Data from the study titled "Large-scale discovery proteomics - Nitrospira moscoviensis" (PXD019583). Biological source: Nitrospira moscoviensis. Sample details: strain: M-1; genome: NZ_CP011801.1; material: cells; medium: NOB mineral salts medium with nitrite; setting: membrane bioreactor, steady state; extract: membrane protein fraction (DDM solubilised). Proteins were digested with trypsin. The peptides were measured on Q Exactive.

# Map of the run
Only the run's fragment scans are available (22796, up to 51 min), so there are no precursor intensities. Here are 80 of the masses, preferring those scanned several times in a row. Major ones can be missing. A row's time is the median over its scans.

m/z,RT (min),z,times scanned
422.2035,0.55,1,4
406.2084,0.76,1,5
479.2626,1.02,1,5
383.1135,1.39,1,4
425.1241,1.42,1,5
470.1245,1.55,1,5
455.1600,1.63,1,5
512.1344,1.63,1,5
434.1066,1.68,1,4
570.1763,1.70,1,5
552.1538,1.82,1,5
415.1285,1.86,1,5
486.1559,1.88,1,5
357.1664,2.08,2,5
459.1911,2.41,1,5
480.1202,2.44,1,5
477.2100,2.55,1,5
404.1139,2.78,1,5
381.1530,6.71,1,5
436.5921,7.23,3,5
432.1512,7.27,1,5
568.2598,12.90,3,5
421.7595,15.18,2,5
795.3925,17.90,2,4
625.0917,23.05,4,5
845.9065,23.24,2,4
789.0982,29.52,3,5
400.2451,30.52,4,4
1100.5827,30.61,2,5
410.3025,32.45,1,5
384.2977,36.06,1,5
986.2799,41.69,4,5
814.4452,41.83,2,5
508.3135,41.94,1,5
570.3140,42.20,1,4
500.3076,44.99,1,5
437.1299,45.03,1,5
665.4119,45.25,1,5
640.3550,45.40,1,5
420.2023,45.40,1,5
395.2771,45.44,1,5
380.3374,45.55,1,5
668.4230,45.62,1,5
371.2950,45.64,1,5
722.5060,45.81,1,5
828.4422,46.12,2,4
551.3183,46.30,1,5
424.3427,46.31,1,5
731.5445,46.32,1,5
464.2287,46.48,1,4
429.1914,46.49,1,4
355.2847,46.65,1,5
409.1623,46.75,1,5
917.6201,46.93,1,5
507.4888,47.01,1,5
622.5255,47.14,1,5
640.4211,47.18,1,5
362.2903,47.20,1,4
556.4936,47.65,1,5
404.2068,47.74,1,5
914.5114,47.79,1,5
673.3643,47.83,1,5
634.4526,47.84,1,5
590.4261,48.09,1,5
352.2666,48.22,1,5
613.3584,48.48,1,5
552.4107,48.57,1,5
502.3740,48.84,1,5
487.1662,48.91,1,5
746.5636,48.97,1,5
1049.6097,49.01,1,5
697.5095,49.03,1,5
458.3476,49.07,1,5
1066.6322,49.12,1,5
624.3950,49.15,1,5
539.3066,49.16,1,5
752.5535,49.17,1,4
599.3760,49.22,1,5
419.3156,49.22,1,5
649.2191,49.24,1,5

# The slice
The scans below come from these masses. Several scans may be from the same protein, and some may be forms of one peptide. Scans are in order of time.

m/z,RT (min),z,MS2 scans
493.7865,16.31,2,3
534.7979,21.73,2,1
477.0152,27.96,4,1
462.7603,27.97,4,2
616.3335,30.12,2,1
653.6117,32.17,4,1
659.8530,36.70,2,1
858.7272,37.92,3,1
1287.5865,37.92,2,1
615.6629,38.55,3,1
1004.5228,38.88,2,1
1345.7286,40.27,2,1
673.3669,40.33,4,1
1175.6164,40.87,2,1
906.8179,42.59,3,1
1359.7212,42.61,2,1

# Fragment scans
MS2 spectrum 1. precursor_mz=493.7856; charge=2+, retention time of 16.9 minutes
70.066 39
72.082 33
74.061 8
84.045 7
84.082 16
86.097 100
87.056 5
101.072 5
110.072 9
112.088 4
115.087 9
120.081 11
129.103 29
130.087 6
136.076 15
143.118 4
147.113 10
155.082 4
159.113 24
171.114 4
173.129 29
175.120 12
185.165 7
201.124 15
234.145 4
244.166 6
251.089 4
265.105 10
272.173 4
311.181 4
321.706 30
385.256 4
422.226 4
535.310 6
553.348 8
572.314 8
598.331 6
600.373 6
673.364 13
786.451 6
Marked peaks: y1 +R at 175.120 | y6 at 572.314 | y7 +T at 673.364 | y8 +I at 786.451 | b2 +SL at 201.124 | a2 at 173.129 | internal-GP at 155.082 | imm P at 70.066 | imm V at 72.082 | imm T at 74.061 | imm L/I at 86.097 | imm R-NH3 at 112.088
Leading candidate: SLITSGPVGR
How sure: high
Source protein: Putative Vitamin B12 transporter BtuB (NITMOv2_1830, A0A0K2GBC1)

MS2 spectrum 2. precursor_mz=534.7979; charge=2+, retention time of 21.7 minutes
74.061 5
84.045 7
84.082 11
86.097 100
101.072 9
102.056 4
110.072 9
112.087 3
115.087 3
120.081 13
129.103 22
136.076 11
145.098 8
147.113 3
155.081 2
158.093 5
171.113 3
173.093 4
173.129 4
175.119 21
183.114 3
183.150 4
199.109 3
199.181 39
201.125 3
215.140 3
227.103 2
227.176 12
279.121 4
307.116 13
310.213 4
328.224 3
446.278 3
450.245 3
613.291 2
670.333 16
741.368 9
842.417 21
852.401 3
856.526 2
Marked peaks: y1 +R at 175.119 | y3 +QF at 450.245 | y5 +GY at 670.333 | y6 +A at 741.368 | y7 +T at 842.417 | b2 +LL at 227.176 | b3 +T at 328.224 | y1-NH3 at 158.093 | b3-H2O at 310.213 | a2 at 199.181 | internal-TA-CO at 145.098 | internal-TA-H2O at 155.081 | internal-TA at 173.093 | internal-LT at 215.140 | imm T at 74.061 | imm Q-NH3 at 84.045 | imm L/I at 86.097 | imm Q at 101.072 | imm R-NH3 at 112.087 | imm F at 120.081 | imm Y at 136.076
Leading candidate: LLTAGYQFR
How sure: very high
Source protein: Putative Vitamin B12 transporter BtuB (NITMOv2_1830, A0A0K2GBC1)

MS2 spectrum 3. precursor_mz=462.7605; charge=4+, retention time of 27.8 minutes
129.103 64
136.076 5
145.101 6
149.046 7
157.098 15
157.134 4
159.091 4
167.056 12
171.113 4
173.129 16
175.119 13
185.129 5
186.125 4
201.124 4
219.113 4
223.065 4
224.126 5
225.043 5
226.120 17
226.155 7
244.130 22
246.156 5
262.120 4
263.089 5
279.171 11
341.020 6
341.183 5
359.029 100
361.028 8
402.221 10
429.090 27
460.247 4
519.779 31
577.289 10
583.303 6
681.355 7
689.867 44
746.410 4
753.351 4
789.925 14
Marked peaks: y1 +R at 175.119 | y4 +FNF at 583.303 | y8²⁺ at 519.779 | y9²⁺ +D at 577.289 | y11²⁺ +PK at 689.867 | y11³⁺ at 460.247 | y12²⁺ +L at 746.410 | y13²⁺ +S at 789.925 | b2 +LG at 171.113 | y11-NH3²⁺ at 681.355 | internal-GVS-H2O at 226.120 | internal-GVS at 244.130 | internal-PKD at 341.183
Leading candidate: LGVSLPKDGRLEFNFR
How sure: very high
Source protein: Putative Vitamin B12 transporter BtuB (NITMOv2_1830, A0A0K2GBC1)

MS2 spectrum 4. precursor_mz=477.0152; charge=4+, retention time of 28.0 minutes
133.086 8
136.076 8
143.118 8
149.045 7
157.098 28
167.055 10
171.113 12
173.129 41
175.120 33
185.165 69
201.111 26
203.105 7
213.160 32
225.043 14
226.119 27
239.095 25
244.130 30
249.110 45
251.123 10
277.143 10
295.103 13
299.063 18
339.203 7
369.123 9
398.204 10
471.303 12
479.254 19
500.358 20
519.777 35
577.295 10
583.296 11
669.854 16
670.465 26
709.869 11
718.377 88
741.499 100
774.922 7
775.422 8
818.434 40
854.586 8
Compared with scan 3, this peptide measures about 57.02 Da heavier. Recurring here: that scan's b2, y1, y4, y8²⁺ and y9²⁺. Shifted by that mass, divided by the ion's charge: that scan's y11²⁺ to 718.377, y11³⁺ to 479.254, y12²⁺ to 774.922, y13²⁺ to 818.434.
Marked peaks: y1 +R at 175.120 | y4 +FNF at 583.296 | y8²⁺ at 519.777 | y9²⁺ +D at 577.295 | y10²⁺ +K[+57.0215] at 669.854 | y11²⁺ +P at 718.377 | y11³⁺ at 479.254 | y12²⁺ +L at 774.922 | y13²⁺ +S at 818.434 | b2 +LG at 171.113 | y11-NH3²⁺ at 709.869 | b4-H2O at 339.203 | a2 at 143.118 | internal-GVS-H2O at 226.119 | internal-GVS at 244.130 | internal-PK[+57.0215]D at 398.204 | y12²⁺ iso1 at 775.422
Leading candidate: LGVSLPK[+57.0215]DGRLEFNFR
How sure: high
Source protein: Putative Vitamin B12 transporter BtuB (NITMOv2_1830, A0A0K2GBC1)

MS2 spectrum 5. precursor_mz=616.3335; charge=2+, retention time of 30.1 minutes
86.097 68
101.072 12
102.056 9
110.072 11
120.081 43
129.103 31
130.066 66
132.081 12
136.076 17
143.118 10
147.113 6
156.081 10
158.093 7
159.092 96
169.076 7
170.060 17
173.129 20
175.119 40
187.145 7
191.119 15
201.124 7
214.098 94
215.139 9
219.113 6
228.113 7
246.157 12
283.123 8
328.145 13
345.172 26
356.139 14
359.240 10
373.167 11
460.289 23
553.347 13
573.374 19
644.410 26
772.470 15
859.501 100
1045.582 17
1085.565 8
Marked peaks: y1 +R at 175.119 | y2 +A at 246.157 | y3 +L at 359.240 | y4 +T at 460.289 | y5 +L at 573.374 | y6 +A at 644.410 | y7 +Q at 772.470 | y8 +S at 859.501 | y9 +W at 1045.582 | b2 +WW at 373.167 | y1-NH3 at 158.093 | a2 at 345.172 | internal-LT-CO at 187.145 | internal-LT at 215.139 | imm L/I at 86.097 | imm Q at 101.072 | imm W at 159.092
Leading candidate: WWSQALTLAR
How sure: very high
Source protein: Putative Vitamin B12 transporter BtuB (NITMOv2_1830, A0A0K2GBC1)

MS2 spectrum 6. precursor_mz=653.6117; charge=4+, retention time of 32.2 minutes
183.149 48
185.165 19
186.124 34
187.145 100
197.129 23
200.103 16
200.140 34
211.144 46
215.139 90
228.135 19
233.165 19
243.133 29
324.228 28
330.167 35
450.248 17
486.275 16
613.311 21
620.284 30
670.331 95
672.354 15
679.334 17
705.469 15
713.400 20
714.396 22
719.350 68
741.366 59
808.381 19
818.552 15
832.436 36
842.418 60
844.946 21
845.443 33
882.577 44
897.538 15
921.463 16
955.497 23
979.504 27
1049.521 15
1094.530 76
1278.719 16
Compared with scan 2, the neutral mass is about 1542.84 Da heavier. Shared peaks include scan 2's y3, y5, y6 and y7.
Marked peaks: y3 +QFR at 450.248 | y4 +Y at 613.311 | y5 +G at 670.331 | y6 +A at 741.366 | y7 +T at 842.418 | y8 +L at 955.497 | y11 +PLL at 1278.719 | b2 +LE at 243.133 | b6 at 808.381 | b7 +I at 921.463 | b8 +Q at 1049.521 | a2 at 215.139 | internal-PLL at 324.228
Leading candidate: LEWQHNIQVGKPLLLTAGYQFR
How sure: very high
Source protein: Putative Vitamin B12 transporter BtuB (NITMOv2_1830, A0A0K2GBC1)

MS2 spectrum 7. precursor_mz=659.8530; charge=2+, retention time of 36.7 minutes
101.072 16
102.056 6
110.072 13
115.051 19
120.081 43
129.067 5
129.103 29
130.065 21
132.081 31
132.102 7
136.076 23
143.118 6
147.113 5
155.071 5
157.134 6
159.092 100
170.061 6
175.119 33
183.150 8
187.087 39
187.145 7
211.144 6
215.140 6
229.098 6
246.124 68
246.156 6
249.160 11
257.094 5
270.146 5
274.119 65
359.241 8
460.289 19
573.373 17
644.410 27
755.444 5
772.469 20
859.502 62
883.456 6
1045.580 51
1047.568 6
Compared with scan 5, this peptide measures about 87.04 Da heavier. Shared peaks include that scan's y2, y3, y4, y5, y6, y7, y8 and y9.
Marked peaks: y1 +R at 175.119 | y2 +A at 246.156 | y3 +L at 359.241 | y4 +T at 460.289 | y5 +L at 573.373 | y6 +A at 644.410 | y7 +Q at 772.469 | y8 +S at 859.502 | y9 +W at 1045.580 | b2 +SW at 274.119 | y7-NH3 at 755.444 | a2 at 246.124 | internal-LT-CO at 187.145 | internal-LT at 215.140 | imm Q at 101.072 | imm W at 159.092
Leading candidate: SWWSQALTLAR
How sure: very high
Source protein: Putative Vitamin B12 transporter BtuB (NITMOv2_1830, A0A0K2GBC1)

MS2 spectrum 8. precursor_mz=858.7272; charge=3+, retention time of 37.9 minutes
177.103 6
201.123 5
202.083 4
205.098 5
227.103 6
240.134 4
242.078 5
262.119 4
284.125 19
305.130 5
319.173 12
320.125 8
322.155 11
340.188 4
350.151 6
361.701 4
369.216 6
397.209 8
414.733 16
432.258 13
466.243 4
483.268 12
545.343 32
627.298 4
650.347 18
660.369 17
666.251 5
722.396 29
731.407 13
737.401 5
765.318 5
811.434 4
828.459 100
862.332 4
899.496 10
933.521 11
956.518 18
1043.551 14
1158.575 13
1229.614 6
Marked peaks: y3 +GSR at 319.173 | y4 +L at 432.258 | y5 +I at 545.343 | y6 +D at 660.369 | y7 +A at 731.407 | y8 +P at 828.459 | y8²⁺ at 414.733 | y9 +A at 899.496 | y10 +G at 956.518 | y11 +S at 1043.551 | y12 +D at 1158.575 | y13 +A at 1229.614 | b2 +WY at 350.151 | b5 +NSD at 666.251 | b6 +V at 765.318 | y8-NH3 at 811.434 | b7-NH3 at 862.332 | a2 at 322.155 | internal-GF-CO at 177.103 | internal-NS at 202.083 | internal-GF at 205.098 | internal-APA at 240.134 | internal-NF at 262.119 | internal-PAD at 284.125 | internal-FDG at 320.125 | internal-PADI at 397.209
Leading candidate: WYNSDVNFDGFADSGAPADILGSR
How sure: very high
Source protein: Putative Vitamin B12 transporter BtuB (NITMOv2_1830, A0A0K2GBC1)

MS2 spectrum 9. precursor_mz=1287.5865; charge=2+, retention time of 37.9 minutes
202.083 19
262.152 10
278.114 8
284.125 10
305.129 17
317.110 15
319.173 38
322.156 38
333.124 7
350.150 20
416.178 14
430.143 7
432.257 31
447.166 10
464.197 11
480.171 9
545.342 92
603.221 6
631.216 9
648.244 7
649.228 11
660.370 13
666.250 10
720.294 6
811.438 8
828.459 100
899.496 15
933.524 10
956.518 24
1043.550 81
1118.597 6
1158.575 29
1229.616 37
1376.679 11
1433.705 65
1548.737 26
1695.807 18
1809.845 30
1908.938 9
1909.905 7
The same neutral mass as scan 8, in a different charge state and at about the same time. Recurring here: that scan's y5, y6, y8, y9, y10, y11, y12 and y13.
Marked peaks: y2 +SR at 262.152 | y3 +G at 319.173 | y4 +L at 432.257 | y5 +I at 545.342 | y6 +D at 660.370 | y8 +PA at 828.459 | y9 +A at 899.496 | y10 +G at 956.518 | y11 +S at 1043.550 | y12 +D at 1158.575 | y13 +A at 1229.616 | y14 +F at 1376.679 | y15 +G at 1433.705 | y16 +D at 1548.737 | y17 +F at 1695.807 | y18 +N at 1809.845 | b2 +WY at 350.150 | b3 +N at 464.197 | b5 +SD at 666.250 | y8-NH3 at 811.438 | b3-NH3 at 447.166 | b5-H2O at 648.244 | b5-NH3 at 649.228 | a2 at 322.156 | internal-NS at 202.083 | internal-YN at 278.114 | internal-PAD at 284.125 | internal-NSD at 317.110 | internal-NSDV at 416.178 | internal-YNSD at 480.171
Leading candidate: WYNSDVNFDGFADSGAPADILGSR
How sure: very high
Source protein: Putative Vitamin B12 transporter BtuB (NITMOv2_1830, A0A0K2GBC1)

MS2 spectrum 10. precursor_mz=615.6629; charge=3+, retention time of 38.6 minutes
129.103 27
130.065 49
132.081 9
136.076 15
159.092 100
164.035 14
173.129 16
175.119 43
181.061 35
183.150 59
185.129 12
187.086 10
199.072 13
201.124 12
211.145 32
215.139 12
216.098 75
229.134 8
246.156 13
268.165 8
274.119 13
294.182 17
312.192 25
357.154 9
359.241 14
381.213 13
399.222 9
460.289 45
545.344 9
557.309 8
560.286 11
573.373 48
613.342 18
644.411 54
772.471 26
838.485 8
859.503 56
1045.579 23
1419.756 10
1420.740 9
Compared with scan 7, this peptide measures about 526.28 Da heavier. Recurring here: scan 7's y2, y3, y4, y5, y6, y7, y8 and y9.
Marked peaks: y1 +R at 175.119 | y2 +A at 246.156 | y3 +L at 359.241 | y4 +T at 460.289 | y5 +L at 573.373 | y6 +A at 644.411 | y7 +Q at 772.471 | y8 +S at 859.503 | y9 +W at 1045.579 | b2 +SQ at 216.098 | y2-NH3 at 229.134 | b2-NH3 at 199.072 | internal-PI-CO at 183.150 | internal-AL at 185.129 | internal-PI at 211.145 | internal-IT at 215.139 | internal-SW at 274.119 | internal-PIT-H2O at 294.182 | internal-PIT at 312.192 | internal-PITS at 399.222 | imm W at 159.092
Leading candidate: SQPITSWWSQALTLAR
How sure: very high
Source protein: Putative Vitamin B12 transporter BtuB (NITMOv2_1830, A0A0K2GBC1)

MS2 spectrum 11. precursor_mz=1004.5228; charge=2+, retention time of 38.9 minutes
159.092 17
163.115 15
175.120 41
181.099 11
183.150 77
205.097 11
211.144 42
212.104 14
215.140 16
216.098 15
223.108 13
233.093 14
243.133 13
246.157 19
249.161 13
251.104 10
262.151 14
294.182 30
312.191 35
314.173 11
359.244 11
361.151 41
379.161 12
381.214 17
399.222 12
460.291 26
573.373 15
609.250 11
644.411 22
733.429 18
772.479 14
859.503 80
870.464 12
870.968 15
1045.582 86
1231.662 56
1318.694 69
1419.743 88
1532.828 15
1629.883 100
Against scan 10, this peptide measures about 163.06 Da heavier. The peaks in common include that scan's y1, y2, y3, y4, y5, y6, y8 and y9. Shifted by that mass: scan 10's b2 to 379.161 (b3 here).
Marked peaks: y1 +R at 175.120 | y2 +A at 246.157 | y3 +L at 359.244 | y4 +T at 460.291 | y5 +L at 573.373 | y6 +A at 644.411 | y8 +SQ at 859.503 | y9 +W at 1045.582 | y10 +W at 1231.662 | y11 +S at 1318.694 | y12 +T at 1419.743 | y13 +I at 1532.828 | y14 +P at 1629.883 | b2 +YS at 251.104 | b3 +Q at 379.161 | y15-H2O²⁺ at 870.464 | y15-NH3²⁺ at 870.968 | b2-H2O at 233.093 | b3-H2O at 361.151 | a2 at 223.108 | internal-PI-CO at 183.150 | internal-PI at 211.144 | internal-IT at 215.140 | internal-SQ at 216.098 | internal-PIT-H2O at 294.182 | internal-PIT at 312.191 | internal-PITS at 399.222 | imm W at 159.092
Leading candidate: YSQPITSWWSQALTLAR
How sure: very high
Source protein: Putative Vitamin B12 transporter BtuB (NITMOv2_1830, A0A0K2GBC1)

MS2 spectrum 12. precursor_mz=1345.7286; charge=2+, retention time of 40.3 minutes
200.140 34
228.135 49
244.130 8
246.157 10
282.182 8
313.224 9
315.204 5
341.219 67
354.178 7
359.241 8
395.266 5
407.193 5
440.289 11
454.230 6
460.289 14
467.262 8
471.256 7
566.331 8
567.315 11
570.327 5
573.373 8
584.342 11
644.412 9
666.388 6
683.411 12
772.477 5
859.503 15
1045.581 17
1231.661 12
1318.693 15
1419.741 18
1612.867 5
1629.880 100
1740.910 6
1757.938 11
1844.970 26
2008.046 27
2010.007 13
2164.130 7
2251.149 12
Against scan 11, this peptide measures about 682.41 Da heavier. The peaks in common include scan 11's y5, y6, y8, y9, y10, y11, y12 and y14.
Marked peaks: y2 +AR at 246.157 | y3 +L at 359.241 | y4 +T at 460.289 | y5 +L at 573.373 | y6 +A at 644.412 | y7 +Q at 772.477 | y8 +S at 859.503 | y9 +W at 1045.581 | y10 +W at 1231.661 | y11 +S at 1318.693 | y12 +T at 1419.741 | y14 +PI at 1629.880 | y15 +Q at 1757.938 | y16 +S at 1844.970 | y17 +Y at 2008.046 | y19 +GV at 2164.130 | y20 +S at 2251.149 | b2 +NL at 228.135 | b3 +I at 341.219 | b4 +V at 440.289 | b6 +SG at 584.342 | b7 +V at 683.411 | y15-NH3 at 1740.910 | b6-H2O at 566.331 | b6-NH3 at 567.315 | b7-NH3 at 666.388 | a2 at 200.140 | a3 at 313.224 | internal-VSG at 244.130 | internal-SGVY at 407.193
Leading candidate: NLIVSGVYSQPITSWWSQALTLAR
How sure: very high
Source protein: Putative Vitamin B12 transporter BtuB (NITMOv2_1830, A0A0K2GBC1)

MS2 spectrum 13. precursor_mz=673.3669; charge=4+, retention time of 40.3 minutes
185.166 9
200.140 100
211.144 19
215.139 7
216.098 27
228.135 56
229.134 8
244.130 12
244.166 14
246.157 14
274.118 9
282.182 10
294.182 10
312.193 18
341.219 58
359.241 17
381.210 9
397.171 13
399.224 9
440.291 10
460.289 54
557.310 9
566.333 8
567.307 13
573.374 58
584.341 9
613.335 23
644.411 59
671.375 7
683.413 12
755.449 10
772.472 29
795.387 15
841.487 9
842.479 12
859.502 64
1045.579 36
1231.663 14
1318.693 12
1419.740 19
Same neutral mass as scan 12, at another charge and at about the same time. The peaks in common include scan 12's y5, y6, y7, y8, y9, y10, y11 and y12.
Marked peaks: y2 +AR at 246.157 | y3 +L at 359.241 | y4 +T at 460.289 | y5 +L at 573.374 | y6 +A at 644.411 | y7 +Q at 772.472 | y8 +S at 859.502 | y9 +W at 1045.579 | y10 +W at 1231.663 | y11 +S at 1318.693 | y12 +T at 1419.740 | b2 +NL at 228.135 | b3 +I at 341.219 | b4 +V at 440.291 | b6 +SG at 584.341 | b7 +V at 683.413 | y7-NH3 at 755.449 | y8-H2O at 841.487 | y8-NH3 at 842.479 | b6-H2O at 566.333 | a2 at 200.140 | internal-PI at 211.144 | internal-IT at 215.139 | internal-SQ at 216.098 | internal-VSG at 244.130 | internal-SW at 274.118 | internal-PIT-H2O at 294.182 | internal-PIT at 312.193 | internal-PITS at 399.224
Leading candidate: NLIVSGVYSQPITSWWSQALTLAR
How sure: very high
Source protein: Putative Vitamin B12 transporter BtuB (NITMOv2_1830, A0A0K2GBC1)

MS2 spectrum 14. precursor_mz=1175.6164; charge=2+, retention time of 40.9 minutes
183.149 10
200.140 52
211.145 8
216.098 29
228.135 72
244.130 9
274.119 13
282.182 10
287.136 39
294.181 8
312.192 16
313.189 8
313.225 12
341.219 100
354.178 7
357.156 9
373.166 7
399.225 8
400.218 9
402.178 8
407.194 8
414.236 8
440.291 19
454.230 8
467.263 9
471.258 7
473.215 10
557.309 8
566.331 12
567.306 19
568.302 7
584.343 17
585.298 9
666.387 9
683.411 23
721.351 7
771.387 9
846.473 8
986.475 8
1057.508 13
Compared with scan 13, the neutral mass is about 340.22 Da lighter. Shared peaks include scan 13's b2, b3, b4, b6 and b7.
Marked peaks: b2 +NL at 228.135 | b3 +I at 341.219 | b4 +V at 440.291 | b6 +SG at 584.343 | b7 +V at 683.411 | b8 +Y at 846.473 | y4-H2O at 414.236 | b6-H2O at 566.331 | b7-NH3 at 666.387 | a2 at 200.140 | a3 at 313.225 | internal-PI-CO at 183.149 | internal-PI at 211.145 | internal-SQ at 216.098 | internal-VSG at 244.130 | internal-SW at 274.119 | internal-SQA at 287.136 | internal-PIT-H2O at 294.181 | internal-PIT at 312.192 | internal-QAL at 313.189 | internal-WW at 373.166 | internal-PITS at 399.225 | internal-SQAL at 400.218 | internal-WSQ at 402.178 | internal-SGVY at 407.194 | internal-WSQA at 473.215 | internal-PITSWW at 771.387
Leading candidate: NLIVSGVYSQPITSWWSQALT
How sure: high
Source protein: Putative Vitamin B12 transporter BtuB (NITMOv2_1830, A0A0K2GBC1)

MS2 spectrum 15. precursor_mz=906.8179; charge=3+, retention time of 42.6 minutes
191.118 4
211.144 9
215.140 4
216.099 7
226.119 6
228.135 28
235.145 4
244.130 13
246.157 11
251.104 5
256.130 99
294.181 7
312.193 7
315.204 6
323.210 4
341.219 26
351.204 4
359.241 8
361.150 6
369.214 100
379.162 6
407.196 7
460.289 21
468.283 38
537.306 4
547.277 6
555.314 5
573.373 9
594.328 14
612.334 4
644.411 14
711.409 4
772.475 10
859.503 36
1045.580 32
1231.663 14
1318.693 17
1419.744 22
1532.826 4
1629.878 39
Compared with scan 12, the neutral mass is about 27.99 Da heavier. Shared peaks include scan 12's y6, y7, y8, y9, y10, y11, y12 and y14. Shifted by that mass: scan 12's b2 to 256.130, b3 to 369.214, b4 to 468.283, b6 to 612.334, b7 to 711.409.
Marked peaks: y2 +AR at 246.157 | y3 +L at 359.241 | y4 +T at 460.289 | y5 +L at 573.373 | y6 +A at 644.411 | y7 +Q at 772.475 | y8 +S at 859.503 | y9 +W at 1045.580 | y10 +W at 1231.663 | y11 +S at 1318.693 | y12 +T at 1419.744 | y13 +I at 1532.826 | y14 +P at 1629.878 | b2 +[+27.9949]-NL at 256.130 | b3 +I at 369.214 | b4 +V at 468.283 | b5 +S at 555.314 | b6 +G at 612.334 | b7 +V at 711.409 | b3-H2O at 351.204 | b5-H2O at 537.306 | b6-H2O at 594.328 | a2 at 228.135 | a3 at 341.219 | internal-PI at 211.144 | internal-IT at 215.140 | internal-SQ at 216.099 | internal-QP at 226.119 | internal-VSG at 244.130 | internal-YS at 251.104 | internal-PIT-H2O at 294.181 | internal-PIT at 312.193 | internal-YSQ-H2O at 361.150 | internal-YSQ at 379.162 | internal-SGVY at 407.196
Leading candidate: [+27.9949]-NLIVSGVYSQPITSWWSQALTLAR
How sure: high
Source protein: Putative Vitamin B12 transporter BtuB (NITMOv2_1830, A0A0K2GBC1)

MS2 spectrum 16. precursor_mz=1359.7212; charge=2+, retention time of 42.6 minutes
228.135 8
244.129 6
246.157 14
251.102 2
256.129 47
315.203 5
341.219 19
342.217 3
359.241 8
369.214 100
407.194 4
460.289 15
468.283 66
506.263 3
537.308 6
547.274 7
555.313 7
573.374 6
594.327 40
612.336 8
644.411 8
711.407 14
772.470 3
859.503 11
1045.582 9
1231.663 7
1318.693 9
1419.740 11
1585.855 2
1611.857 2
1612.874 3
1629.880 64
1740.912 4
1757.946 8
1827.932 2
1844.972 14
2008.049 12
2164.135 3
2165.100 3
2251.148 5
The same neutral mass as scan 15, at another charge and at about the same time. Shared peaks include scan 15's y6, y7, y8, y9, y10, y11, y12 and y14.
Marked peaks: y2 +AR at 246.157 | y3 +L at 359.241 | y4 +T at 460.289 | y5 +L at 573.374 | y6 +A at 644.411 | y7 +Q at 772.470 | y8 +S at 859.503 | y9 +W at 1045.582 | y10 +W at 1231.663 | y11 +S at 1318.693 | y12 +T at 1419.740 | y14 +PI at 1629.880 | y15 +Q at 1757.946 | y16 +S at 1844.972 | y17 +Y at 2008.049 | y19 +GV at 2164.135 | y20 +S at 2251.148 | b2 +[+27.9949]-NL at 256.129 | b3 +I at 369.214 | b4 +V at 468.283 | b5 +S at 555.313 | b6 +G at 612.336 | b7 +V at 711.407 | y3-NH3 at 342.217 | y14-H2O at 1611.857 | y15-NH3 at 1740.912 | y16-NH3 at 1827.932 | b5-H2O at 537.308 | b6-H2O at 594.327 | a2 at 228.135 | a3 at 341.219 | internal-VSG at 244.129 | internal-YS at 251.102 | internal-SGVY at 407.194
Leading candidate: [+27.9949]-NLIVSGVYSQPITSWWSQALTLAR
How sure: high
Source protein: Putative Vitamin B12 transporter BtuB (NITMOv2_1830, A0A0K2GBC1)

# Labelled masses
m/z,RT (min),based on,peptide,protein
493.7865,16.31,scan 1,SLITSGPVGR,Putative Vitamin B12 transporter BtuB (A0A0K2GBC1)
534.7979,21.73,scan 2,LLTAGYQFR,Putative Vitamin B12 transporter BtuB (A0A0K2GBC1)
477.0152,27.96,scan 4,LGVSLPK[+57.0215]DGRLEFNFR,Putative Vitamin B12 transporter BtuB (A0A0K2GBC1)
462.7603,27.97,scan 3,LGVSLPKDGRLEFNFR,Putative Vitamin B12 transporter BtuB (A0A0K2GBC1)
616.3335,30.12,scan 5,WWSQALTLAR,Putative Vitamin B12 transporter BtuB (A0A0K2GBC1)
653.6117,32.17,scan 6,LEWQHNIQVGKPLLLTAGYQFR,Putative Vitamin B12 transporter BtuB (A0A0K2GBC1)
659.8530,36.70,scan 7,SWWSQALTLAR,Putative Vitamin B12 transporter BtuB (A0A0K2GBC1)
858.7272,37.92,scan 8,WYNSDVNFDGFADSGAPADILGSR,Putative Vitamin B12 transporter BtuB (A0A0K2GBC1)
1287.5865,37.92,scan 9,WYNSDVNFDGFADSGAPADILGSR,Putative Vitamin B12 transporter BtuB (A0A0K2GBC1)
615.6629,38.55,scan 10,SQPITSWWSQALTLAR,Putative Vitamin B12 transporter BtuB (A0A0K2GBC1)
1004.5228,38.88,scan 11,YSQPITSWWSQALTLAR,Putative Vitamin B12 transporter BtuB (A0A0K2GBC1)
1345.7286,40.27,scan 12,NLIVSGVYSQPITSWWSQALTLAR,Putative Vitamin B12 transporter BtuB (A0A0K2GBC1)
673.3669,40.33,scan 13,NLIVSGVYSQPITSWWSQALTLAR,Putative Vitamin B12 transporter BtuB (A0A0K2GBC1)
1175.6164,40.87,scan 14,NLIVSGVYSQPITSWWSQALT,Putative Vitamin B12 transporter BtuB (A0A0K2GBC1)
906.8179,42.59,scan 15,[+27.9949]-NLIVSGVYSQPITSWWSQALTLAR,Putative Vitamin B12 transporter BtuB (A0A0K2GBC1)
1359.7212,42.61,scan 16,[+27.9949]-NLIVSGVYSQPITSWWSQALTLAR,Putative Vitamin B12 transporter BtuB (A0A0K2GBC1)

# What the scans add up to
- Scans 1, 2, 3, 4, 5, 6, 7, 8, 9, 10, 11, 12, 13, 14, 15 and 16: 11 peptides of Putative Vitamin B12 transporter BtuB (NITMOv2_1830, A0A0K2GBC1). These scans cover residues 238-277, 282-305, 310-319 and 356-377 of its 674 residues.